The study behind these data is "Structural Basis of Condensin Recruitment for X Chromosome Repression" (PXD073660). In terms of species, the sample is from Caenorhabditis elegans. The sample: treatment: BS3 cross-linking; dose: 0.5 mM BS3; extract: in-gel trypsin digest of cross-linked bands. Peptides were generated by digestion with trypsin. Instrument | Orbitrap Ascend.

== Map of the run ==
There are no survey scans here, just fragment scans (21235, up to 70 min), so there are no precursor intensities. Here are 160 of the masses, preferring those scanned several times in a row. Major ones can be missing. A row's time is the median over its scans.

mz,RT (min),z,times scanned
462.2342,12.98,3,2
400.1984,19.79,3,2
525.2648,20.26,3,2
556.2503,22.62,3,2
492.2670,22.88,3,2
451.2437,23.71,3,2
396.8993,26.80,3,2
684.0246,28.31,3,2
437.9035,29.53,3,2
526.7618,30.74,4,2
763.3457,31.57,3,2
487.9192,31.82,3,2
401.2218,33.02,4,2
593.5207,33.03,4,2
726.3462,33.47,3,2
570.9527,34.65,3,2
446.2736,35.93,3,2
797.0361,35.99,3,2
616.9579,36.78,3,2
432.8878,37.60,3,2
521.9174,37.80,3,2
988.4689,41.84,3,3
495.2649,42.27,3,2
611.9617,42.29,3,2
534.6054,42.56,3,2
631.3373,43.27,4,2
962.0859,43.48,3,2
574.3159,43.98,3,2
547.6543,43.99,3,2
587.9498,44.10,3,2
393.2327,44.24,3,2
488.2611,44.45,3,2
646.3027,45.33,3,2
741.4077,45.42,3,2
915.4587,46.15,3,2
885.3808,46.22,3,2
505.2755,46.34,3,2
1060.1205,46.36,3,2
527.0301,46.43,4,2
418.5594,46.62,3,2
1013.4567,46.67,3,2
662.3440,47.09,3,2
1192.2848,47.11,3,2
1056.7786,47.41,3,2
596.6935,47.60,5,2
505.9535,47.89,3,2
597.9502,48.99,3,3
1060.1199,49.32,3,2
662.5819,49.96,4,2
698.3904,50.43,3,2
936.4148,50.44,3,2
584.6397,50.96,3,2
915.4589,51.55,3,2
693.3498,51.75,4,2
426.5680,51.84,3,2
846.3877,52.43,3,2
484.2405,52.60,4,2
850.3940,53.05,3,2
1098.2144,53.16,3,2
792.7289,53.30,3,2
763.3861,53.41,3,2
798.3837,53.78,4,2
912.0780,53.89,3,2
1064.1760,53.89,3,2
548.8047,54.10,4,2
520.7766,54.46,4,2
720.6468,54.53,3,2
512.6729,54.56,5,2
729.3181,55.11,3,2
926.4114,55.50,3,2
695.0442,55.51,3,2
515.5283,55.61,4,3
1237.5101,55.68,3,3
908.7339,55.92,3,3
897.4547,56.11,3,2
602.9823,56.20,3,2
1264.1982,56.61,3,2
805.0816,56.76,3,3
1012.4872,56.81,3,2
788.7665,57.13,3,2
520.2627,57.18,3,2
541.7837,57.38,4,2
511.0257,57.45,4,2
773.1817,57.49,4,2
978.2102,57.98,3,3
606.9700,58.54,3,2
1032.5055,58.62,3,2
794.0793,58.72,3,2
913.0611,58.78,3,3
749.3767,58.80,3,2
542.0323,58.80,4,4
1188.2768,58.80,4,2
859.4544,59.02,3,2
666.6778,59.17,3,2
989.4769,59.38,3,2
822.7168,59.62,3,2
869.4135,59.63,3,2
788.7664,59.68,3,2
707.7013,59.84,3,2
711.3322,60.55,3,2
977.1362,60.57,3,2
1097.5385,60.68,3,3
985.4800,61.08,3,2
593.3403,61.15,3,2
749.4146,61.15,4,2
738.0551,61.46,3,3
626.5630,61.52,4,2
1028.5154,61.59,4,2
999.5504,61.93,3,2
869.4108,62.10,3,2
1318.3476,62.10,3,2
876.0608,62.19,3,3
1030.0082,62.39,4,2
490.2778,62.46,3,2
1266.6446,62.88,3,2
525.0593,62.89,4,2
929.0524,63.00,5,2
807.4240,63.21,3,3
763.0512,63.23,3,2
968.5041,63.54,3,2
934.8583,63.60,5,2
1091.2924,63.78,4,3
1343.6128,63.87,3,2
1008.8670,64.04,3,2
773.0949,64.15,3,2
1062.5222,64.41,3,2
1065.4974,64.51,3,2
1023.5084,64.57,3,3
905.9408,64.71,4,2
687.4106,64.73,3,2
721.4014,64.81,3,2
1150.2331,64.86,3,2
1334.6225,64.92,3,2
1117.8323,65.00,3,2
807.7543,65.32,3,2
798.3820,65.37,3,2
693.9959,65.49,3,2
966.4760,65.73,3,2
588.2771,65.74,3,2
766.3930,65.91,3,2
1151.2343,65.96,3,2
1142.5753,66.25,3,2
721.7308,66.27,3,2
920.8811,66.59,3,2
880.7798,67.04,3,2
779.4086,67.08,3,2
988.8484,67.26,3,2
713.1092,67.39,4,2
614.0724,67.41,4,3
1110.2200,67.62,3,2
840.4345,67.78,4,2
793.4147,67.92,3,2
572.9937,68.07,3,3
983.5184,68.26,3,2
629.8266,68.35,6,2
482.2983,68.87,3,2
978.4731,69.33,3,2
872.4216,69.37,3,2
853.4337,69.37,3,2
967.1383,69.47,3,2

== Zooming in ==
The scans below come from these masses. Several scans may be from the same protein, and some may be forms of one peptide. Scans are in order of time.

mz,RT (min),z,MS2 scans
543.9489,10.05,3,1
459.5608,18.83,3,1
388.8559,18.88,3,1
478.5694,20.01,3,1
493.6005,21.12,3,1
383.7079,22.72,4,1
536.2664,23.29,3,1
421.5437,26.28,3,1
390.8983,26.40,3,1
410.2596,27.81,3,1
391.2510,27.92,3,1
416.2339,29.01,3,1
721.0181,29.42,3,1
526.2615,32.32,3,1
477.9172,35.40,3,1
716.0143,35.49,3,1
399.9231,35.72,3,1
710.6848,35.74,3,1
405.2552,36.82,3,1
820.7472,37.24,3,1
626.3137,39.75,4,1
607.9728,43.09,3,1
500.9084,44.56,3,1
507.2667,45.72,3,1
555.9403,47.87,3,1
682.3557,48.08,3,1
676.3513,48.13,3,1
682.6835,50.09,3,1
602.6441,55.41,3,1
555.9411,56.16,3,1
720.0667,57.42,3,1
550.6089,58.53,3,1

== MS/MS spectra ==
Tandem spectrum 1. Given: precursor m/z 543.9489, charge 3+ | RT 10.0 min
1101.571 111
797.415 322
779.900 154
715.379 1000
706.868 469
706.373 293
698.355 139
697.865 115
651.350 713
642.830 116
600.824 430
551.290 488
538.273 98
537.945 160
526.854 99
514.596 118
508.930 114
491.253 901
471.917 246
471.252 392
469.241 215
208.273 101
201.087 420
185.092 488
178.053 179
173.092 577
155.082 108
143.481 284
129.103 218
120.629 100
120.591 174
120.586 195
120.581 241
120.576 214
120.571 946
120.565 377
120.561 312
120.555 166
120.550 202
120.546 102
Match: AEQTVAQNK(cam)NRGEK
Posterior probability: 25%
Alternatives: AEQTVAQNKNRGE(cam)K (10%); something unlisted (65%)
Protein: Mitotic chromosome and X-chromosome-associated protein mix-1 (mix-1, Q09591), if the peptide is right
Ion assignments (first sequence):
- y1-H2O, 129.10
- a2, 173.09
- b2, 201.09
- p-H2O^3, 537.95
- p-NH3^3, 538.27
- y9^2, 551.29
- y10^2, 600.82
- y11-NH3^2, 642.83
- y11^2, 651.35
- y12-H2O^2, 706.37
- y12-NH3^2, 706.87
- y12^2, 715.38
- y13^2, 779.90
- y9, 1101.57

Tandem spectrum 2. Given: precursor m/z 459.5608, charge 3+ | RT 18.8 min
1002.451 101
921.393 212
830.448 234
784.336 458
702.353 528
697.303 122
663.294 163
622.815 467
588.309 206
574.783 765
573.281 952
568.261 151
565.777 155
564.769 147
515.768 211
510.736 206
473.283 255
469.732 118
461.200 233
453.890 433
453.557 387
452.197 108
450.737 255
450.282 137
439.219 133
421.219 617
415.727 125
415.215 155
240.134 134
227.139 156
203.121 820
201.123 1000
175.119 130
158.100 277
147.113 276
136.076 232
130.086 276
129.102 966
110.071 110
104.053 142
Match: DLKVHSEEYEK
Posterior probability: 99%
Protein: Mitotic chromosome and X-chromosome-associated protein mix-1 (mix-1, Q09591)
Ion assignments:
- imm. H, 110.07
- y1-H2O, 129.10
- y1-NH3, 130.09
- imm. Y, 136.08
- y1, 147.11
- a2, 201.12
- y10^3, 421.22
- y3, 439.22
- y7-H2O^2, 452.20
- p-H2O^3, 453.56
- p-NH3^3, 453.89
- y7^2, 461.20
- b8^2, 469.73
- y8^2, 510.74
- y9-H2O^2, 565.78
- y4, 568.26
- y9^2, 574.78
- y10-NH3^2, 622.82
- y5, 697.30
- y6, 784.34
- y7, 921.39
- y8-H2O, 1002.45
Another precursor seems to contribute: MVDAEKNDANIR (3+, m/z 459.23): y1 175.12, y4 473.28, y5 588.31, y6 702.35, y7 830.45

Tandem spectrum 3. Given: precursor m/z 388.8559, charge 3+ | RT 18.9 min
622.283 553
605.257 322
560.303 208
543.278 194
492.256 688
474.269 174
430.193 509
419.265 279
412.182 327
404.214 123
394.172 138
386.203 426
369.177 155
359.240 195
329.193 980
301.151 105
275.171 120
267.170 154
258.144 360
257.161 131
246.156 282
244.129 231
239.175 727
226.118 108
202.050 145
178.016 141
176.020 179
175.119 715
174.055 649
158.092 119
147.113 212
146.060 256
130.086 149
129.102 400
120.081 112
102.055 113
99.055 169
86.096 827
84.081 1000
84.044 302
Match: KDEGIW(diox)EQK
Posterior probability: 90%
Protein: Mitotic chromosome and X-chromosome-associated protein mix-1 (mix-1, Q09591)
Ion assignments:
- imm. E-H2O, 84.04
- imm. K-NH3, 84.08
- imm. L/I, 86.10
- imm. E, 102.06
- y1-H2O, 129.10
- y1-NH3, 130.09
- y1, 147.11
- b2-H2O, 226.12
- b2, 244.13
- y2-H2O, 257.16
- y2-NH3, 258.14
- y2, 275.17
- y3-H2O, 386.20
- y3, 404.21
- b4-H2O, 412.18
- b4, 430.19
- b5, 543.28
- y4-NH3, 605.26
- y4, 622.28

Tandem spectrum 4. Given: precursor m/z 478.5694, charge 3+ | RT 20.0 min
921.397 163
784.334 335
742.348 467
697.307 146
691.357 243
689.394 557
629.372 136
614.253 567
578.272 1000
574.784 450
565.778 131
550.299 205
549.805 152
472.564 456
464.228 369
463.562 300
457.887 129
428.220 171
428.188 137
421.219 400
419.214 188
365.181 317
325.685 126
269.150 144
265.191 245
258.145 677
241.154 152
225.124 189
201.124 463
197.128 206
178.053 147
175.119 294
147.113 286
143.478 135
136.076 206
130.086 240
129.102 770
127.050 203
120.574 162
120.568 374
Match: D(cam)LKVHSEEYEK
Posterior probability: 40%
Alternatives: (cam)-DLKVHSEEYEK (20%); DLK(cam)VHSEEYEK (5%); something unlisted (35%)
Protein: Mitotic chromosome and X-chromosome-associated protein mix-1 (mix-1, Q09591), if the peptide is right
Ion assignments (first sequence):
- y1-H2O, 129.10
- y1-NH3, 130.09
- imm. Y, 136.08
- y1, 147.11
- a2, 258.15
- b5^2, 325.69
- y10^3, 421.22
- p-H2O^3, 472.56
- y9-H2O^2, 565.78
- y9^2, 574.78
- y5, 697.31
- y6, 784.33
- y7, 921.40

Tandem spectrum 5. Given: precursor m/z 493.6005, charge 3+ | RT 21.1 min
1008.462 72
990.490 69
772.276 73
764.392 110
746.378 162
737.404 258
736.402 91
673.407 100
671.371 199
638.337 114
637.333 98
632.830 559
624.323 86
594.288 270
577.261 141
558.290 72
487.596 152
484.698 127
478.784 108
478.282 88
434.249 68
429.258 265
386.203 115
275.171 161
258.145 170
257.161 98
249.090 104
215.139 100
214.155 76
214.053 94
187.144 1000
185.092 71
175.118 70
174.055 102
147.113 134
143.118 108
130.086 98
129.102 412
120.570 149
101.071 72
Match: TIKKDEGIW(kyn)EQK
Posterior probability: 90%
Protein: Mitotic chromosome and X-chromosome-associated protein mix-1 (mix-1, Q09591)
Ion assignments:
- imm. Q, 101.07
- y1-H2O, 129.10
- y1-NH3, 130.09
- y1, 147.11
- a2, 187.14
- b2, 215.14
- y2-H2O, 257.16
- y2-NH3, 258.15
- y2, 275.17
- y3-H2O, 386.20
- b8-H2O^2, 434.25
- p-H2O^3, 487.60
- y4-NH3, 577.26
- y4, 594.29
- y10-NH3^2, 624.32
- y10^2, 632.83
- y6-H2O, 746.38
- y6, 764.39
- y8, 1008.46

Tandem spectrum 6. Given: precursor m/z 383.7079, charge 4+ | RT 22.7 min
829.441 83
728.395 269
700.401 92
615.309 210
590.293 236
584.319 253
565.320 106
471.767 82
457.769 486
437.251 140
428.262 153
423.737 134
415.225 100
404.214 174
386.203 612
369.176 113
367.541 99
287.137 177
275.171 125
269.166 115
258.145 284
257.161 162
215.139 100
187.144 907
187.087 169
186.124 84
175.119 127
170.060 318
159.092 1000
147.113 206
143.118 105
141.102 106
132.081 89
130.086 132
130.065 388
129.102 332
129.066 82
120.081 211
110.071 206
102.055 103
Match: TIK(cam)KDEGIWEQK
Posterior probability: 25%
Alternatives: TIKK(cam)DEGIWEQK (25%); TIKKD(cam)EGIWEQK (10%); TIKKDE(cam)GIWEQK (10%); something unlisted (30%)
Protein: Mitotic chromosome and X-chromosome-associated protein mix-1 (mix-1, Q09591), if the peptide is right
Ion assignments (first sequence):
- imm. E, 102.06
- y1-H2O, 129.10
- y1-NH3, 130.09
- y1, 147.11
- imm. W, 159.09
- a2, 187.14
- b2, 215.14
- y2-H2O, 257.16
- b6^3, 258.15
- y2, 275.17
- y4-NH3^2, 287.14
- y3-H2O, 386.20
- y3, 404.21
- b7^2, 415.23
- b8^2, 471.77
- y4, 590.29
- b7, 829.44

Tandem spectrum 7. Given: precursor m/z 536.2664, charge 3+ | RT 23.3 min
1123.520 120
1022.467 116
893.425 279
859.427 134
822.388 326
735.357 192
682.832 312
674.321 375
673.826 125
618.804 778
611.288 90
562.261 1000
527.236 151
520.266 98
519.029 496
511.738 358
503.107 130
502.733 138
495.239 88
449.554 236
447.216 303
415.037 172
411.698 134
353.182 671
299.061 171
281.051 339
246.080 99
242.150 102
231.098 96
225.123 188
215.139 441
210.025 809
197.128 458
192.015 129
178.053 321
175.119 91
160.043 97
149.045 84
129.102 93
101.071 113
Match: ELQLTEASSQK(cam)C(cam)R
Posterior probability: 90%
Protein: Mitotic chromosome and X-chromosome-associated protein mix-1 (mix-1, Q09591)
Ion assignments:
- imm. Q, 101.07
- y1, 175.12
- a2, 215.14
- b2-H2O, 225.12
- int. TE, 231.10
- int. LQ, 242.15
- b3-H2O, 353.18
- y6^2, 411.70
- y7^2, 447.22
- y8-H2O^2, 502.73
- y8^2, 511.74
- y3, 520.27
- y9^2, 562.26
- y10^2, 618.80
- y11-H2O^2, 673.83
- y11-NH3^2, 674.32
- y11^2, 682.83
- y5, 735.36
- y6, 822.39
- y7, 893.43
- y8, 1022.47
- y9, 1123.52

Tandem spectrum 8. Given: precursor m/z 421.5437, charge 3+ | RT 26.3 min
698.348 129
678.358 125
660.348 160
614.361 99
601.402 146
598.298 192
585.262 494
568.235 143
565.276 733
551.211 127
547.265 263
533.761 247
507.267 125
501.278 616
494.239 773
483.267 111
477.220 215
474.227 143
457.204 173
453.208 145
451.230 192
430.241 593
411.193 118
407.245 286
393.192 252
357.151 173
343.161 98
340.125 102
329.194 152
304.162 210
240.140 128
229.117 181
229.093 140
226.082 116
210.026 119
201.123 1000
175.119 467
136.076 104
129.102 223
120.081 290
Match: DLNNQLATAM(ox)R
Posterior probability: 99%
Protein: Mitotic chromosome and X-chromosome-associated protein mix-1 (mix-1, Q09591)
Ion assignments:
- y1, 175.12
- a2, 201.12
- int. NN, 229.09
- b2, 229.12
- y3-CH4SO, 329.19
- b3, 343.16
- int. NNQ, 357.15
- y3, 393.19
- y4-CH4SO, 430.24
- b4, 457.20
- y4, 494.24
- y5-CH4SO, 501.28
- y5-H2O, 547.27
- y5, 565.28
- b5-NH3, 568.24
- b5, 585.26
- y6-CH4SO, 614.36
- y6-H2O, 660.35
- y6, 678.36
- b6, 698.35

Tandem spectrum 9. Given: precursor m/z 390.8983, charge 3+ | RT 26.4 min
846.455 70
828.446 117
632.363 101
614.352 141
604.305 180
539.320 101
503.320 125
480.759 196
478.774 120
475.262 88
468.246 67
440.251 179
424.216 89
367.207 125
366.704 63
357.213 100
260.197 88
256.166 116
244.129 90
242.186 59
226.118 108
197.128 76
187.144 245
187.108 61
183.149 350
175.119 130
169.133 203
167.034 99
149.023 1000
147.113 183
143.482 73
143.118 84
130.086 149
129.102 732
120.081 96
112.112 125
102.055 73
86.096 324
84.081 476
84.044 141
Match: no reliable match

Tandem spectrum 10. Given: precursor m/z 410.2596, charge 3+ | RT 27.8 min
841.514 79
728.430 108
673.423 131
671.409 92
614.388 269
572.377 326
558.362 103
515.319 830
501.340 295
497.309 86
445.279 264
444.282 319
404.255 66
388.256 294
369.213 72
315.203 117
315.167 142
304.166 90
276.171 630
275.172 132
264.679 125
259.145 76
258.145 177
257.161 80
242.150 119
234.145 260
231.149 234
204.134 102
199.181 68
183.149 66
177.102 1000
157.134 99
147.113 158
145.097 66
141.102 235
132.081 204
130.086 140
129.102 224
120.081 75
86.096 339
Match: KK(cam)ELTALLQK
Posterior probability: 35%
Alternatives: KKE(cam)LTALLQK (15%); (cam)-KKELTALLQK (10%); K(cam)KELTALLQK (10%); something unlisted (30%)
Protein: Mitotic chromosome and X-chromosome-associated protein mix-1 (mix-1, Q09591), if the peptide is right
Ion assignments (first sequence):
- imm. L/I, 86.10
- y1-H2O, 129.10
- y1-NH3, 130.09
- y1, 147.11
- y2-H2O, 257.16
- y2-NH3, 258.15
- y2, 275.17
- y3, 388.26
- p-H2O^3, 404.26
- y4, 501.34
- y5, 572.38
- y6, 673.42
- b6, 728.43
- b7, 841.51

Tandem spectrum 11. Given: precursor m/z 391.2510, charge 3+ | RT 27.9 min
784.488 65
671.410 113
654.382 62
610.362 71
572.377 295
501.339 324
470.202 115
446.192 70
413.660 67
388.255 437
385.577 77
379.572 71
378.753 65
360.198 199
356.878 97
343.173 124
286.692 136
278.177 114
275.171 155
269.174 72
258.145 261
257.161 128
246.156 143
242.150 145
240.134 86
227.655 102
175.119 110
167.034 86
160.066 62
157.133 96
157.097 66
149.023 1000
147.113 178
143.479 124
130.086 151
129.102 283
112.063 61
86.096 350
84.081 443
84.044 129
Match: KKELTALLQK
Posterior probability: 99%
Protein: Mitotic chromosome and X-chromosome-associated protein mix-1 (mix-1, Q09591)
Ion assignments:
- imm. E-H2O, 84.04
- imm. K-NH3, 84.08
- imm. L/I, 86.10
- b2^2, 129.10
- y1-NH3, 130.09
- y1, 147.11
- int. LQ, 242.15
- y2-H2O, 257.16
- y2-NH3, 258.15
- y2, 275.17
- y5-NH3^2, 278.18
- y5^2, 286.69
- p-NH3^3, 385.58
- y3, 388.26
- y4, 501.34
- y5, 572.38
- b6-NH3, 654.38
- b6, 671.41
- b7, 784.49

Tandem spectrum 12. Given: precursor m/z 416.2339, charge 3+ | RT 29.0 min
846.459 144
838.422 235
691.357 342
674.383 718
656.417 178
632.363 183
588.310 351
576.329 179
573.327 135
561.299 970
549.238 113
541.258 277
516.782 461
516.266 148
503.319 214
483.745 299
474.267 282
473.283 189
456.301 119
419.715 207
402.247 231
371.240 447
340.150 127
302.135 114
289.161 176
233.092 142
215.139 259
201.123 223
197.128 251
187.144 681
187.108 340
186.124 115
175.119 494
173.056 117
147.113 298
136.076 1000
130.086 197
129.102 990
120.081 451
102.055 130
Match: TLK(cm)DVEDKIK
Posterior probability: 75%
Alternatives: something unlisted (25%)
Protein: Mitotic chromosome and X-chromosome-associated protein mix-1 (mix-1, Q09591), if the peptide is right
Ion assignments:
- imm. E, 102.06
- y1-H2O, 129.10
- y1-NH3, 130.09
- y1, 147.11
- a2, 187.14
- b2-H2O, 197.13
- b3^2, 201.12
- b2, 215.14
- y4, 503.32
- b4, 516.27
- y8^2, 516.78
- y9^2, 573.33
- y5, 632.36
- y7, 846.46

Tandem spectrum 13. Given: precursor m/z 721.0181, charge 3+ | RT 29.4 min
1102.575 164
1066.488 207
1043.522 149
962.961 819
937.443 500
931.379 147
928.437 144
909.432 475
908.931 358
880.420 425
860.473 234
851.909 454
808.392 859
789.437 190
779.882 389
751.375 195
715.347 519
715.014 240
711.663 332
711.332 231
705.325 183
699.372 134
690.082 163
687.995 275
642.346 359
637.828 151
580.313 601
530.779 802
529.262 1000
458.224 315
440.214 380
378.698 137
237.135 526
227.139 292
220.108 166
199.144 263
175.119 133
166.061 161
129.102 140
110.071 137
Match: VHSEEYE(cam)KNQAEIEATVK
Posterior probability: 15%
Alternatives: VHSE(cam)EYEKNQAEIEATVK (10%); VHSEE(cam)YEKNQAEIEATVK (10%); something unlisted (65%)
Protein: Mitotic chromosome and X-chromosome-associated protein mix-1 (mix-1, Q09591), if the peptide is right
Ion assignments (first sequence):
- imm. H, 110.07
- y1-H2O, 129.10
- b2, 237.14
- y17^3, 688.00
- p-H2O^3, 715.01
- p-NH3^3, 715.35
- y7, 789.44
- y8, 860.47
- b7, 931.38
- y16^2, 962.96
- y10, 1102.58

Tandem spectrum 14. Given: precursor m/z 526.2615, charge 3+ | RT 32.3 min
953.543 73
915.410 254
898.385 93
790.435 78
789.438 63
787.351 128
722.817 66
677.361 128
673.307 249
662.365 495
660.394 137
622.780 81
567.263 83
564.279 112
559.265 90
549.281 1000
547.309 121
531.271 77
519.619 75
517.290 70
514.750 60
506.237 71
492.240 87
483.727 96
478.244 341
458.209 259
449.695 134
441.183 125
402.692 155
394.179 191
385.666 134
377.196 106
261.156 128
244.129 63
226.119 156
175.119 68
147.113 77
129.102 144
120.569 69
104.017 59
Match: C(cam)R(me)DLNNQLATAMR
Posterior probability: 60%
Alternatives: C(cam)RD(me)LNNQLATAMR (30%)
Protein: Mitotic chromosome and X-chromosome-associated protein mix-1 (mix-1, Q09591)
Ion assignments (first sequence):
- y1, 175.12
- int. ATA-H2O, 226.12
- int. ATA, 244.13
- y3, 377.20
- b6-NH3^2, 385.67
- b6^2, 394.18
- b7-NH3^2, 449.70
- b7^2, 458.21
- y4, 478.24
- b8-NH3^2, 506.24
- b8^2, 514.75
- y5-H2O, 531.27
- y5, 549.28
- b4, 559.27
- y6, 662.37
- b5, 673.31
- b6, 787.35
- b7-NH3, 898.39
- b7, 915.41

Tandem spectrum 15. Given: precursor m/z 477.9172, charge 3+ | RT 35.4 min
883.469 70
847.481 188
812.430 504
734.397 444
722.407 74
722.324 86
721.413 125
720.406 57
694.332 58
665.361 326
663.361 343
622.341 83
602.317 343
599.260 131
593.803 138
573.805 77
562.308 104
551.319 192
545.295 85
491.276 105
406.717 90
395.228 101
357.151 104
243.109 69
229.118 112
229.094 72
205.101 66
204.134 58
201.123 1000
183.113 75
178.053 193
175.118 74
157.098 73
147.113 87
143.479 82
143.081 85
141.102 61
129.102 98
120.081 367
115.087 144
Relative to scan 8, this peptide measures about 169.12 Da heavier. The peaks in common include scan 8's b2. Moved by the same mass: scan 8's y3 to 562.31 (y4 here), y4 to 663.36 (y5 here), y5 to 734.40 (y6 here), y6 to 847.48 (y7 here).
Match: DLNNQLATAM(cam)RK
Posterior probability: 65%
Alternatives: DLNNQLATAMRK(cam) (10%); something unlisted (25%)
Protein: Mitotic chromosome and X-chromosome-associated protein mix-1 (mix-1, Q09591), if the peptide is right
Ion assignments (first sequence):
- y1-H2O, 129.10
- y1, 147.11
- a2, 201.12
- int. NN, 229.09
- b2, 229.12
- int. NQ, 243.11
- int. NNQ, 357.15
- y3, 491.28
- y9^2, 545.30
- y4, 562.31
- y10-NH3^2, 593.80
- y10^2, 602.32
- y5, 663.36
- y6, 734.40
- y7, 847.48

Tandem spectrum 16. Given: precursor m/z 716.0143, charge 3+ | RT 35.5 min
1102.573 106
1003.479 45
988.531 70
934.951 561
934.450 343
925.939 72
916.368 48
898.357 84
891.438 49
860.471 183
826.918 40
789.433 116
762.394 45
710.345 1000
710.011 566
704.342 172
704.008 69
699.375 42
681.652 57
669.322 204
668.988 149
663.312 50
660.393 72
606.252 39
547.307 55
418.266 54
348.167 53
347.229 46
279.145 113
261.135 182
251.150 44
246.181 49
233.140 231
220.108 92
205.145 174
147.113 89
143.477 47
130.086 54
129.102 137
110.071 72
Match: (ac)-VHSEEYEKNQAEIEATVK
Posterior probability: 90%
Protein: Mitotic chromosome and X-chromosome-associated protein mix-1 (mix-1, Q09591)
Ion assignments:
- imm. H, 110.07
- y1-H2O, 129.10
- y1-NH3, 130.09
- y1, 147.11
- y2, 246.18
- a2, 251.15
- b2-H2O, 261.14
- b2, 279.15
- y3, 347.23
- b3-H2O, 348.17
- y4, 418.27
- y5, 547.31
- b5-H2O, 606.25
- y6, 660.39
- y17^3, 668.99
- y17^3 isotope, 669.32
- p-H2O^3, 710.01
- p-NH3^3, 710.35
- y7, 789.43
- y8, 860.47
- b7-H2O, 898.36
- b7, 916.37
- y16-NH3^2, 925.94
- y16^2, 934.45
- y16^2 isotope, 934.95
- y9, 988.53
- y10, 1102.57

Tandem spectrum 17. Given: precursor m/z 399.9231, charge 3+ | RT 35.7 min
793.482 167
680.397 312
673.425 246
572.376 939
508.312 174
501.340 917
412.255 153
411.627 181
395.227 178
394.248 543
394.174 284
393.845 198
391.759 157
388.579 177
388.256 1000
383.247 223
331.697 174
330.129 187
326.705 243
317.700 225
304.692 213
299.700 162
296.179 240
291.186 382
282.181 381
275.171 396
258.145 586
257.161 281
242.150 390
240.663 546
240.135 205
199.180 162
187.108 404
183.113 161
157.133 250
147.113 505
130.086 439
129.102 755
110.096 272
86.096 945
Compared with scan 11, this peptide measures about 26.02 Da heavier. Recurring here: scan 11's y1, y2, y3, y4 and y5.
Match: (+26)-KKELTALLQK
Posterior probability: 85%
Alternatives: something unlisted (15%)
Protein: Mitotic chromosome and X-chromosome-associated protein mix-1 (mix-1, Q09591)
Ion assignments:
- imm. L/I, 86.10
- y1-H2O, 129.10
- y1-NH3, 130.09
- y1, 147.11
- int. LQ, 242.15
- y2-H2O, 257.16
- y2-NH3, 258.15
- y2, 275.17
- b5-H2O^2, 304.69
- y3, 388.26
- p-NH3^3, 394.25
- b3-NH3, 395.23
- b3, 412.26
- y4, 501.34
- b4-NH3, 508.31
- y5, 572.38
- y6, 673.43
- b6-NH3, 680.40
- b7-NH3, 793.48

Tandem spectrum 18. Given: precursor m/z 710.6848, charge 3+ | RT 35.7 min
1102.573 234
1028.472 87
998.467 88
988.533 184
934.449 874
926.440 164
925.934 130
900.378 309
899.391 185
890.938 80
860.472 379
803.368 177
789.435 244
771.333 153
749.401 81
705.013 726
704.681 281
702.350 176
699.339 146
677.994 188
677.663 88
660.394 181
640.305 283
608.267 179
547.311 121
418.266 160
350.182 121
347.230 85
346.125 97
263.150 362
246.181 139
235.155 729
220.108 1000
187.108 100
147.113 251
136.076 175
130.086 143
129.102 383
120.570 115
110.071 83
Relative to scan 16, the neutral mass is about 15.99 Da lighter. Recurring here: that scan's y4, y5, y6, y7, y8, y9, y10 and y16^2. Shifted by that mass: scan 16's b2 to 263.15, b7 to 900.38.
Match: (+26)-VHSEEYEKNQAEIEATVK
Posterior probability: 85%
Alternatives: something unlisted (15%)
Protein: Mitotic chromosome and X-chromosome-associated protein mix-1 (mix-1, Q09591)
Ion assignments:
- imm. H, 110.07
- y1-H2O, 129.10
- y1-NH3, 130.09
- imm. Y, 136.08
- y1, 147.11
- a2, 235.16
- y2, 246.18
- b2, 263.15
- int. SEE, 346.13
- y3, 347.23
- b3, 350.18
- y4, 418.27
- y5, 547.31
- b5, 608.27
- y6, 660.39
- p-H2O^3, 704.68
- p-NH3^3, 705.01
- b6, 771.33
- y7, 789.44
- y8, 860.47
- y15^2, 890.94
- b7, 900.38
- y16-NH3^2, 925.93
- y16-NH3^2 isotope, 926.44
- y16^2, 934.45
- y9, 988.53
- b8, 1028.47
- y10, 1102.57

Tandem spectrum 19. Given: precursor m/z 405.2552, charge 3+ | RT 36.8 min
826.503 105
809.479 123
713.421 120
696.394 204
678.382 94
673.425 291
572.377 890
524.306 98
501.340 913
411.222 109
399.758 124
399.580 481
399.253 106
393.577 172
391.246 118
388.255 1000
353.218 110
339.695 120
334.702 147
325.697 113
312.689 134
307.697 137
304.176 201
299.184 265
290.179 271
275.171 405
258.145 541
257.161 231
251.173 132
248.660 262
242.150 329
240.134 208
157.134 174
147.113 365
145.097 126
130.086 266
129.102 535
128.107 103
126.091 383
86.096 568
Compared with scan 11, the neutral mass is about 42.01 Da heavier. Recurring here: that scan's y1, y2, y3, y4 and y5. Moved by the same mass: scan 11's b6 to 713.42, b7 to 826.50.
Match: (ac)-KKELTALLQK
Posterior probability: 60%
Alternatives: KK(ac)ELTALLQK (20%); K(ac)KELTALLQK (10%); something unlisted (10%)
Protein: Mitotic chromosome and X-chromosome-associated protein mix-1 (mix-1, Q09591)
Ion assignments (first sequence):
- imm. L/I, 86.10
- y1-H2O, 129.10
- y1-NH3, 130.09
- y1, 147.11
- int. LQ, 242.15
- y4^2, 251.17
- y2-H2O, 257.16
- y2-NH3, 258.15
- y2, 275.17
- b5-H2O^2, 312.69
- y3, 388.26
- p-H2O^3, 399.25
- p-NH3^3, 399.58
- b3-NH3, 411.22
- y4, 501.34
- b4-NH3, 524.31
- y5, 572.38
- y6, 673.43
- b6-NH3, 696.39
- b6, 713.42
- b7-NH3, 809.48
- b7, 826.50

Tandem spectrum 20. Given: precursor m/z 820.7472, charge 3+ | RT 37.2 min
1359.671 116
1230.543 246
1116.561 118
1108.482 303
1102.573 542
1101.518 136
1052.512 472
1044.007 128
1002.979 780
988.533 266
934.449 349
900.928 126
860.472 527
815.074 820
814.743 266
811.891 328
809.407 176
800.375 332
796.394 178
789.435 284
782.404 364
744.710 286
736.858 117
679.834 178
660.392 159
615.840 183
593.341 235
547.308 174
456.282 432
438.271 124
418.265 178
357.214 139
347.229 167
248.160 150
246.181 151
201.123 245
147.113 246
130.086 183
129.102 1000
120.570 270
Relative to scan 2, the neutral mass is about 1083.56 Da heavier. The peaks in common include scan 2's y1. Moved by the same mass, divided by the ion's charge: that scan's y7^2 to 1002.98 (y17^2 here), y8^2 to 1052.51 (y18^2 here), y9^2 to 1116.56 (y19^2 here), y10^3 to 782.40 (y20^3 here).
Match: DLKVHSEEYEKNQAEIEATVK
Posterior probability: 99%
Protein: Mitotic chromosome and X-chromosome-associated protein mix-1 (mix-1, Q09591)
Ion assignments:
- y1-H2O, 129.10
- y1-NH3, 130.09
- y1, 147.11
- a2, 201.12
- y2, 246.18
- y3, 347.23
- b3, 357.21
- y4, 418.27
- b4-H2O, 438.27
- b4, 456.28
- y5, 547.31
- b5, 593.34
- y11^2, 615.84
- y6, 660.39
- b11^2, 679.83
- b12^2, 736.86
- y19^3, 744.71
- y20^3, 782.40
- y7, 789.44
- b7, 809.41
- p-H2O^3, 814.74
- p-NH3^3, 815.07
- y8, 860.47
- b15^2, 900.93
- y16^2, 934.45
- y9, 988.53
- y17^2, 1002.98
- y18-NH3^2, 1044.01
- y18^2, 1052.51
- b9, 1101.52
- y10, 1102.57
- y19^2, 1116.56

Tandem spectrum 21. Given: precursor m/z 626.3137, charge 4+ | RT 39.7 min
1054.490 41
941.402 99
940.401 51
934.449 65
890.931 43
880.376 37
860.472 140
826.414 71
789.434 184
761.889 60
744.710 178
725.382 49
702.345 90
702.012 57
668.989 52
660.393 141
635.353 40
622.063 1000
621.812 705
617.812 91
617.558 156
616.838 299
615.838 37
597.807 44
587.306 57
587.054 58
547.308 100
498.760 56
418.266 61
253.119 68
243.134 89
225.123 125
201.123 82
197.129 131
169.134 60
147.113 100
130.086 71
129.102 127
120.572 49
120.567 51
Against scan 20, this peptide measures about 42.01 Da heavier. Recurring here: scan 20's y4, y5, y6, y7, y8, y11^2, y16^2 and y19^3. Moved by the same mass: scan 20's b5 to 635.35.
Match: (ac)-DLKVHSEEYEKNQAEIEATVK
Posterior probability: 70%
Alternatives: DLK(ac)VHSEEYEKNQAEIEATVK (5%); something unlisted (25%)
Protein: Mitotic chromosome and X-chromosome-associated protein mix-1 (mix-1, Q09591), if the peptide is right
Ion assignments (first sequence):
- y1-H2O, 129.10
- y1-NH3, 130.09
- y1, 147.11
- y4-NH3^2, 201.12
- a2, 243.13
- b2-H2O, 253.12
- y4, 418.27
- y5, 547.31
- y20^4, 587.05
- y20^4 isotope, 587.31
- y11^2, 615.84
- p-H2O^4, 621.81
- p-NH3^4, 622.06
- b5, 635.35
- y6, 660.39
- y17^3, 668.99
- y18^3, 702.01
- y18^3 isotope, 702.35
- y19^3, 744.71
- y13^2, 761.89
- y7, 789.43
- y14^2, 826.41
- y8, 860.47
- y15^2, 890.93
- y16^2, 934.45

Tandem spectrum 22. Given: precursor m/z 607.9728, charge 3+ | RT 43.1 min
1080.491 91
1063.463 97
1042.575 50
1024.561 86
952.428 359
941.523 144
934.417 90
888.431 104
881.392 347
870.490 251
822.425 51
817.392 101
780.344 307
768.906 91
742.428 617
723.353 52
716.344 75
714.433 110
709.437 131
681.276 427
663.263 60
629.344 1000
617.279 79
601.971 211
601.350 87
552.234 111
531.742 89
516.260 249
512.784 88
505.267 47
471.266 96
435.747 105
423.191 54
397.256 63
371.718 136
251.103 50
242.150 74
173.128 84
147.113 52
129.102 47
Match: REVMLLQATVEEM(ox)EK
Posterior probability: 99%
Protein: Mitotic chromosome and X-chromosome-associated protein mix-1 (mix-1, Q09591)
Ion assignments:
- y1-H2O, 129.10
- y1, 147.11
- int. LQ, 242.15
- b6^2, 371.72
- y3, 423.19
- b7^2, 435.75
- b8^2, 471.27
- b9-H2O^2, 512.78
- b4, 516.26
- y9-H2O^2, 531.74
- y4, 552.23
- a5, 601.35
- p-H2O^3, 601.97
- y5-CH4SO, 617.28
- b5, 629.34
- y5-H2O, 663.26
- y5, 681.28
- a6, 714.43
- y6-CH4SO, 716.34
- b6, 742.43
- y6, 780.34
- y7-CH4SO, 817.39
- b7, 870.49
- y7, 881.39
- y8-CH4SO, 888.43
- y8-H2O, 934.42
- b8, 941.52
- y8, 952.43
- b9-H2O, 1024.56
- b9, 1042.58
- y9-NH3, 1063.46
- y9, 1080.49

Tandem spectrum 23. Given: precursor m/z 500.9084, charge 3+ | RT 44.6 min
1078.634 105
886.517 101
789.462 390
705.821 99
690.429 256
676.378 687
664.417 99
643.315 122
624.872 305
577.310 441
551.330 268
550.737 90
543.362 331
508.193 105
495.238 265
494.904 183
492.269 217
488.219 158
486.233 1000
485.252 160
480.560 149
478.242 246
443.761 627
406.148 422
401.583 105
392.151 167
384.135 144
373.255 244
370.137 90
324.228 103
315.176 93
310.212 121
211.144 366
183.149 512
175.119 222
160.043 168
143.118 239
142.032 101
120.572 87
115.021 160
Match: TNINNSEFGIVVR, carrying a calcium ion in place of two protons (+37.947 Da) at an undetermined site
Posterior probability: 40%
Alternatives: something unlisted (60%)
Protein: Mitotic chromosome and X-chromosome-associated protein mix-1 (mix-1, Q09591), if the peptide is right
Ion assignments:
- y1, 175.12
- y3, 373.26
- p-H2O^3, 494.90
- p-NH3^3, 495.24
- y5, 543.36
- y11^2, 643.32
- y6, 690.43

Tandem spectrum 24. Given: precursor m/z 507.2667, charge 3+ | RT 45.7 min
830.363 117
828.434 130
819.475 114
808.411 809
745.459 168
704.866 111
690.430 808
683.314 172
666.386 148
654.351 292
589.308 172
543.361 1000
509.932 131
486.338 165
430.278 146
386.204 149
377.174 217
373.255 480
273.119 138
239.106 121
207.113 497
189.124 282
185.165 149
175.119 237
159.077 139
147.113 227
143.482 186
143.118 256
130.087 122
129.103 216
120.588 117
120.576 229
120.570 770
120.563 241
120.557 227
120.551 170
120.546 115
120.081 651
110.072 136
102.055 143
Match: (cam)-TNINNSEFGIVVR
Posterior probability: 85%
Alternatives: something unlisted (15%)
Protein: Mitotic chromosome and X-chromosome-associated protein mix-1 (mix-1, Q09591)
Ion assignments:
- imm. E, 102.06
- imm. F, 120.08
- b1, 159.08
- y1, 175.12
- b2, 273.12
- y3, 373.26
- b3, 386.20
- y4, 486.34
- y5, 543.36
- b6-H2O, 683.31
- y6, 690.43
- y7, 819.48
- b7, 830.36

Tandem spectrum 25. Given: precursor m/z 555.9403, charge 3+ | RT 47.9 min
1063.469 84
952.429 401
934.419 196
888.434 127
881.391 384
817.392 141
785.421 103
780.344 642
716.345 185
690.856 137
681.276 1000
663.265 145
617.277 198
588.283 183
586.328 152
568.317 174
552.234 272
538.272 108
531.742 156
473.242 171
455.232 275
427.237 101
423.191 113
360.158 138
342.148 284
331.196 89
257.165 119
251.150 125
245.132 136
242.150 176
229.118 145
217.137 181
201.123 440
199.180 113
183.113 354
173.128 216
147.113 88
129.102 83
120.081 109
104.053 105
Against scan 22, the neutral mass is about 156.10 Da lighter. The peaks in common include scan 22's y1, y3, y4, y5, y6, y7 and y8. Shifted by that mass: that scan's b4 to 360.16 (b3 here), b5 to 473.24 (b4 here), b6 to 586.33 (b5 here), b8 to 785.42 (b7 here).
Match: EVMLLQATVEEM(ox)EK
Posterior probability: 99%
Protein: Mitotic chromosome and X-chromosome-associated protein mix-1 (mix-1, Q09591)
Ion assignments:
- imm. M, 104.05
- y1-H2O, 129.10
- y1, 147.11
- a2, 201.12
- int. ML-CO, 217.14
- b2, 229.12
- int. LQ, 242.15
- int. ML, 245.13
- b3-H2O, 342.15
- b3, 360.16
- y3, 423.19
- b4-H2O, 455.23
- b4, 473.24
- y9-H2O^2, 531.74
- y4, 552.23
- b5-H2O, 568.32
- b5, 586.33
- y10-H2O^2, 588.28
- y5-CH4SO, 617.28
- y5-H2O, 663.27
- y5, 681.28
- y6-CH4SO, 716.35
- y6, 780.34
- b7, 785.42
- y7-CH4SO, 817.39
- y7, 881.39
- y8-CH4SO, 888.43
- y8-H2O, 934.42
- y8, 952.43
- y9-NH3, 1063.47

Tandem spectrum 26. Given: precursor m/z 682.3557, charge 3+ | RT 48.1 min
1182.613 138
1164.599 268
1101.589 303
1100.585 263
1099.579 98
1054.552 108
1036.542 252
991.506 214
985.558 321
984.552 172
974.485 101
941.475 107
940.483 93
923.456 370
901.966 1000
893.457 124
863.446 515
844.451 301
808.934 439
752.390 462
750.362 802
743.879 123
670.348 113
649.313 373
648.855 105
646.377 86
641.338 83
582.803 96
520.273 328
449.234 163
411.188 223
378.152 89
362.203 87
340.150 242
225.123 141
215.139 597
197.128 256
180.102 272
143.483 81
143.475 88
Match: ELDALNRELQLTEASSQK
Posterior probability: 99%
Protein: Mitotic chromosome and X-chromosome-associated protein mix-1 (mix-1, Q09591)
Ion assignments:
- a2, 215.14
- y4^2, 225.12
- b3-H2O, 340.15
- y3, 362.20
- b4-H2O, 411.19
- y4, 449.23
- y5, 520.27
- b10-H2O^2, 582.80
- y6, 649.31
- y13-NH3^2, 743.88
- y7, 750.36
- y13^2, 752.39
- y14^2, 808.93
- y15^2, 844.45
- y8, 863.45
- y16-NH3^2, 893.46
- y16^2, 901.97
- b8-H2O, 923.46
- b8, 941.48
- y9-NH3, 974.49
- y9, 991.51
- b9-H2O, 1036.54
- b9, 1054.55
- b10-H2O, 1164.60
- b10, 1182.61

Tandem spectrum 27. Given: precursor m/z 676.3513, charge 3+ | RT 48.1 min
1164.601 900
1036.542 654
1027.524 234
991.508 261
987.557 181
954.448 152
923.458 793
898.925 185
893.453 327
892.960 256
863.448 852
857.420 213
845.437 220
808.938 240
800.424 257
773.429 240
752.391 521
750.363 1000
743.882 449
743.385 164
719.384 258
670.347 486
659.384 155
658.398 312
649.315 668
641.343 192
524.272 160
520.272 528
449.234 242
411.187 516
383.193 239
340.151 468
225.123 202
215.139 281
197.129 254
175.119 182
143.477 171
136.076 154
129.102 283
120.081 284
Match: ELD(-h2o)ALNRELQLTEASSQK
Posterior probability: 45%
Alternatives: ELDALNRE(-h2o)LQLTEASSQK (20%); E(-h2o)LDALNRELQLTEASSQK (20%); something unlisted (15%)
Protein: Mitotic chromosome and X-chromosome-associated protein mix-1 (mix-1, Q09591)
Ion assignments (first sequence):
- y1-H2O, 129.10
- a2, 215.14
- y4^2, 225.12
- b3, 340.15
- a4, 383.19
- b4, 411.19
- y4, 449.23
- y5, 520.27
- b5, 524.27
- y6, 649.32
- p-H2O^3, 670.35
- y13-H2O^2, 743.39
- y13-NH3^2, 743.88
- y7, 750.36
- y13^2, 752.39
- y14-NH3^2, 800.42
- y14^2, 808.94
- y8-H2O, 845.44
- y8, 863.45
- y16^2, 892.96
- b8, 923.46
- y9, 991.51
- b9, 1036.54
- b10, 1164.60

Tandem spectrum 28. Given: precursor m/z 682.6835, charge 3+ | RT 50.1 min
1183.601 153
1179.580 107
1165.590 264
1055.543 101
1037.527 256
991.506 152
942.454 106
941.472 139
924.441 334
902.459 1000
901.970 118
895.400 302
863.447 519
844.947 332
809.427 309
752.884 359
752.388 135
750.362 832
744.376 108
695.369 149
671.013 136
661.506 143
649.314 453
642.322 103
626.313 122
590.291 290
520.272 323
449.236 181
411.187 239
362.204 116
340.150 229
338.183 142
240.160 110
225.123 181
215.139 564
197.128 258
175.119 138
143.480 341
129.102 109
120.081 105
Against scan 26, this peptide measures about 0.98 Da heavier. Recurring here: scan 26's y3, y4, y4^2, y5, y6, y7, y8 and y9. Moved by the same mass, divided by the ion's charge: scan 26's b8 to 942.45, b9 to 1055.54, b10 to 1183.60, y13^2 to 752.88, y14^2 to 809.43.
Match: ELDALN(deam)RELQLTEASSQK
Posterior probability: 98%
Protein: Mitotic chromosome and X-chromosome-associated protein mix-1 (mix-1, Q09591)
Ion assignments:
- y1-H2O, 129.10
- a2, 215.14
- y4^2, 225.12
- b3-H2O, 340.15
- y3, 362.20
- b4-H2O, 411.19
- y4, 449.24
- y5, 520.27
- y6, 649.31
- y12^2, 695.37
- y13-NH3^2, 744.38
- y7, 750.36
- y13^2, 752.88
- y14^2, 809.43
- y15^2, 844.95
- y8, 863.45
- y16^2, 902.46
- b8-H2O, 924.44
- b17-H2O^2, 941.47
- b8, 942.45
- y9, 991.51
- b9-H2O, 1037.53
- b9, 1055.54
- b10-H2O, 1165.59
- b10, 1183.60

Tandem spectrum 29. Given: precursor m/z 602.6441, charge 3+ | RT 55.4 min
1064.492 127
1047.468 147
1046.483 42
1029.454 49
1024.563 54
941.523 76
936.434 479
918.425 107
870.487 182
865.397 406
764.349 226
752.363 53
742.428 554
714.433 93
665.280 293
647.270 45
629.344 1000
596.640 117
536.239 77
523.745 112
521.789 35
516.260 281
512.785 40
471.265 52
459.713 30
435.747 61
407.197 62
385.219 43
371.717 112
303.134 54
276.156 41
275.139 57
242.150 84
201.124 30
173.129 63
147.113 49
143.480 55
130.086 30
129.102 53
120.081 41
Against scan 22, this peptide measures about 15.99 Da lighter. Shared peaks include scan 22's b5, b6, b6^2, b7, b7^2, b8, b8^2 and y1. Moved by the same mass: scan 22's y3 to 407.20, y4 to 536.24, y5 to 665.28, y6 to 764.35, y7 to 865.40.
Match: REVMLLQATVEEMEK
Posterior probability: 99%
Protein: Mitotic chromosome and X-chromosome-associated protein mix-1 (mix-1, Q09591)
Ion assignments:
- y1-H2O, 129.10
- y1-NH3, 130.09
- y1, 147.11
- int. TV-CO, 173.13
- int. TV, 201.12
- int. LQ, 242.15
- y2, 276.16
- b6^2, 371.72
- b3, 385.22
- y3, 407.20
- b7^2, 435.75
- y8-H2O^2, 459.71
- b8^2, 471.27
- b9-H2O^2, 512.79
- b4, 516.26
- b9^2, 521.79
- y9-H2O^2, 523.75
- y4, 536.24
- p-H2O^3, 596.64
- b5, 629.34
- y5-H2O, 647.27
- y5, 665.28
- a6, 714.43
- b6, 742.43
- y6, 764.35
- y7, 865.40
- b7, 870.49
- y8-H2O, 918.43
- y8, 936.43
- b8, 941.52
- b9-H2O, 1024.56
- y9-H2O, 1046.48
- y9-NH3, 1047.47
- y9, 1064.49

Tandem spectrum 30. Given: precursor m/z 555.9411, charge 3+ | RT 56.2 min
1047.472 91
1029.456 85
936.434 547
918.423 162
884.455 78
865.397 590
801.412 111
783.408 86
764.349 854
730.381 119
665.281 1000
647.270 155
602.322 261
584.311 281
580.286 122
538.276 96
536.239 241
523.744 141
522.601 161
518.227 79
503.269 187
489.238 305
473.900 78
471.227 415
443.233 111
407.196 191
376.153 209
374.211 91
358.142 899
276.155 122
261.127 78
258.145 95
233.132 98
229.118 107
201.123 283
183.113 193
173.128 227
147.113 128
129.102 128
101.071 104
Against scan 29, this peptide measures about 140.11 Da lighter. Shared peaks include scan 29's y1, y2, y3, y4, y5, y6, y7 and y8. Shifted by that mass: scan 29's b4 to 376.15 (b3 here), b5 to 489.24 (b4 here), b6 to 602.32 (b5 here), b7 to 730.38 (b6 here), b8 to 801.41 (b7 here).
Match: EVM(ox)LLQATVEEMEK
Posterior probability: 99%
Protein: Mitotic chromosome and X-chromosome-associated protein mix-1 (mix-1, Q09591)
Ion assignments:
- imm. Q, 101.07
- y1-H2O, 129.10
- y1, 147.11
- a2, 201.12
- b2, 229.12
- int. M(ox)L-CO, 233.13
- y2-H2O, 258.15
- int. M(ox)L, 261.13
- y2, 276.16
- b3-H2O, 358.14
- int. M(ox)LL, 374.21
- b3, 376.15
- y3, 407.20
- b4-H2O, 471.23
- b4, 489.24
- y4-H2O, 518.23
- y9-H2O^2, 523.74
- y4, 536.24
- y10-H2O^2, 580.29
- b5-H2O, 584.31
- b5, 602.32
- y5-H2O, 647.27
- y5, 665.28
- b6, 730.38
- y6, 764.35
- b7-H2O, 783.41
- b7, 801.41
- y7, 865.40
- b8-H2O, 884.46
- y8-H2O, 918.42
- y8, 936.43
- y9-NH3, 1047.47

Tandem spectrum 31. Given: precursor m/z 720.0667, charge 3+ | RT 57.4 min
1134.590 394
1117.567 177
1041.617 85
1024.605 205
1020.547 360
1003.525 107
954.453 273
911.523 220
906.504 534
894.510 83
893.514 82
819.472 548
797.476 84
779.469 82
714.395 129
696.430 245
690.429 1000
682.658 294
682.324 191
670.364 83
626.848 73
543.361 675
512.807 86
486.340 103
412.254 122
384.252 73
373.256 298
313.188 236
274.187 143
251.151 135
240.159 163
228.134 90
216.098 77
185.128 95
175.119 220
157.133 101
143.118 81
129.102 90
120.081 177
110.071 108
Against scan 24, the neutral mass is about 638.40 Da heavier. Recurring here: scan 24's y1, y3, y4, y5, y6 and y7. Shifted by that mass: that scan's b2 to 911.52 (b8 here), b3 to 1024.61 (b9 here).
Match: KLAQVK(fo)TNINNSEFGIVVR
Posterior probability: 90%
Protein: Mitotic chromosome and X-chromosome-associated protein mix-1 (mix-1, Q09591)
Ion assignments:
- imm. F, 120.08
- int. LA-CO, 157.13
- y1, 175.12
- int. LA, 185.13
- int. TN, 216.10
- int. QV, 228.13
- y2, 274.19
- int. LAQ, 313.19
- y3, 373.26
- int. LAQV, 412.25
- y4, 486.34
- b9^2, 512.81
- y5, 543.36
- b11^2, 626.85
- b12^2, 670.36
- y6, 690.43
- p-NH3^3, 714.40
- y7, 819.47
- b8-H2O, 893.51
- b8-NH3, 894.51
- y8, 906.50
- b8, 911.52
- y9-NH3, 1003.53
- y9, 1020.55
- b9, 1024.61
- y10-NH3, 1117.57
- y10, 1134.59

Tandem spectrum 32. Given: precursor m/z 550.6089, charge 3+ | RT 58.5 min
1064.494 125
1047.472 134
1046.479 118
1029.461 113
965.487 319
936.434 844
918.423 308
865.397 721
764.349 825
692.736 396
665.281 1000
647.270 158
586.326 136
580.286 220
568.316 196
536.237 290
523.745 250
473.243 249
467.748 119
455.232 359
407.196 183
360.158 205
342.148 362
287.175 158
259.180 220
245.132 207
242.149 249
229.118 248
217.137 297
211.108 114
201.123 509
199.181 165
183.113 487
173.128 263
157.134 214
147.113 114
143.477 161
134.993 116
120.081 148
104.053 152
Compared with scan 25, this peptide measures about 15.99 Da lighter. Shared peaks include scan 25's b2, b3, b4, b5 and y1. Shifted by that mass: scan 25's y3 to 407.20, y4 to 536.24, y5 to 665.28, y6 to 764.35, y7 to 865.40.
Match: EVMLLQATVEEMEK
Posterior probability: 99%
Protein: Mitotic chromosome and X-chromosome-associated protein mix-1 (mix-1, Q09591)
Ion assignments:
- imm. M, 104.05
- y1, 147.11
- a2, 201.12
- b2-H2O, 211.11
- int. ML-CO, 217.14
- b2, 229.12
- int. LQ, 242.15
- int. ML, 245.13
- b3-H2O, 342.15
- b3, 360.16
- y3, 407.20
- b4-H2O, 455.23
- b4, 473.24
- y9-H2O^2, 523.75
- y4, 536.24
- b5-H2O, 568.32
- y10-H2O^2, 580.29
- b5, 586.33
- y5-H2O, 647.27
- y5, 665.28
- y6, 764.35
- y7, 865.40
- y8-H2O, 918.42
- y8, 936.43
- y9-H2O, 1046.48
- y9-NH3, 1047.47
- y9, 1064.49

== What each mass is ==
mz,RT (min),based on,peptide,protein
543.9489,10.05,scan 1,AEQTVAQNK(cam)NRGEK (only a guess),"mix-1, if the peptide is right"
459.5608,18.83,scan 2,DLKVHSEEYEK,mix-1
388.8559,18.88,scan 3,KDEGIW(diox)EQK,mix-1
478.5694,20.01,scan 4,D(cam)LKVHSEEYEK (only a guess),"mix-1, if the peptide is right"
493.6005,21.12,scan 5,TIKKDEGIW(kyn)EQK,mix-1
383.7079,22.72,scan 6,TIK(cam)KDEGIWEQK (only a guess),"mix-1, if the peptide is right"
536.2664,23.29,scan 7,ELQLTEASSQK(cam)C(cam)R,mix-1
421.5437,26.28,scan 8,DLNNQLATAM(ox)R,mix-1
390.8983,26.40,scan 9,no label,-
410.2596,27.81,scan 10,KK(cam)ELTALLQK (only a guess),"mix-1, if the peptide is right"
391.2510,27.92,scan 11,KKELTALLQK,mix-1
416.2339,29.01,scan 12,TLK(cm)DVEDKIK (uncertain),"mix-1, if the peptide is right"
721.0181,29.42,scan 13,VHSEEYE(cam)KNQAEIEATVK (only a guess),"mix-1, if the peptide is right"
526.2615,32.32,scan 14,C(cam)R(me)DLNNQLATAMR (site uncertain),mix-1
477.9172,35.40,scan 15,DLNNQLATAM(cam)RK (uncertain),"mix-1, if the peptide is right"
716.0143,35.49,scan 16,(ac)-VHSEEYEKNQAEIEATVK,mix-1
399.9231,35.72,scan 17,(+26)-KKELTALLQK,mix-1
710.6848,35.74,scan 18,(+26)-VHSEEYEKNQAEIEATVK,mix-1
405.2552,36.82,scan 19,(ac)-KKELTALLQK (site uncertain),mix-1
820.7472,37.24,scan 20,DLKVHSEEYEKNQAEIEATVK,mix-1
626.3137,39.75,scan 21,(ac)-DLKVHSEEYEKNQAEIEATVK (uncertain),"mix-1, if the peptide is right"
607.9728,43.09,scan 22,REVMLLQATVEEM(ox)EK,mix-1
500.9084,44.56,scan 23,"TNINNSEFGIVVR, carrying a calcium ion in place of two protons (+37.947 Da) at an undetermined site (only a guess)","mix-1, if the peptide is right"
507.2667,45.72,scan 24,(cam)-TNINNSEFGIVVR,mix-1
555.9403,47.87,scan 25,EVMLLQATVEEM(ox)EK,mix-1
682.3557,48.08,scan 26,ELDALNRELQLTEASSQK,mix-1
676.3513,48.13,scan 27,ELD(-h2o)ALNRELQLTEASSQK (site uncertain),mix-1
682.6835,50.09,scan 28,ELDALN(deam)RELQLTEASSQK,mix-1
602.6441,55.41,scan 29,REVMLLQATVEEMEK,mix-1
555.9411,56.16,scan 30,EVM(ox)LLQATVEEMEK,mix-1
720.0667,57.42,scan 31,KLAQVK(fo)TNINNSEFGIVVR,mix-1
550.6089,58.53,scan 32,EVMLLQATVEEMEK,mix-1

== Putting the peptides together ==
- Scans 2, 3, 5, 7, 8, 11, 14, 16, 17, 18, 19, 20, 22, 24, 25, 26, 27, 28, 29, 30, 31 and 32: 14 peptides of Mitotic chromosome and X-chromosome-associated protein mix-1 (mix-1, Q09591). These scans cover residues 709-779, 806-815 and 832-858 of its 1244 residues. Scans 1, 4, 6, 10, 12, 13, 15, 21 and 23 may belong here too.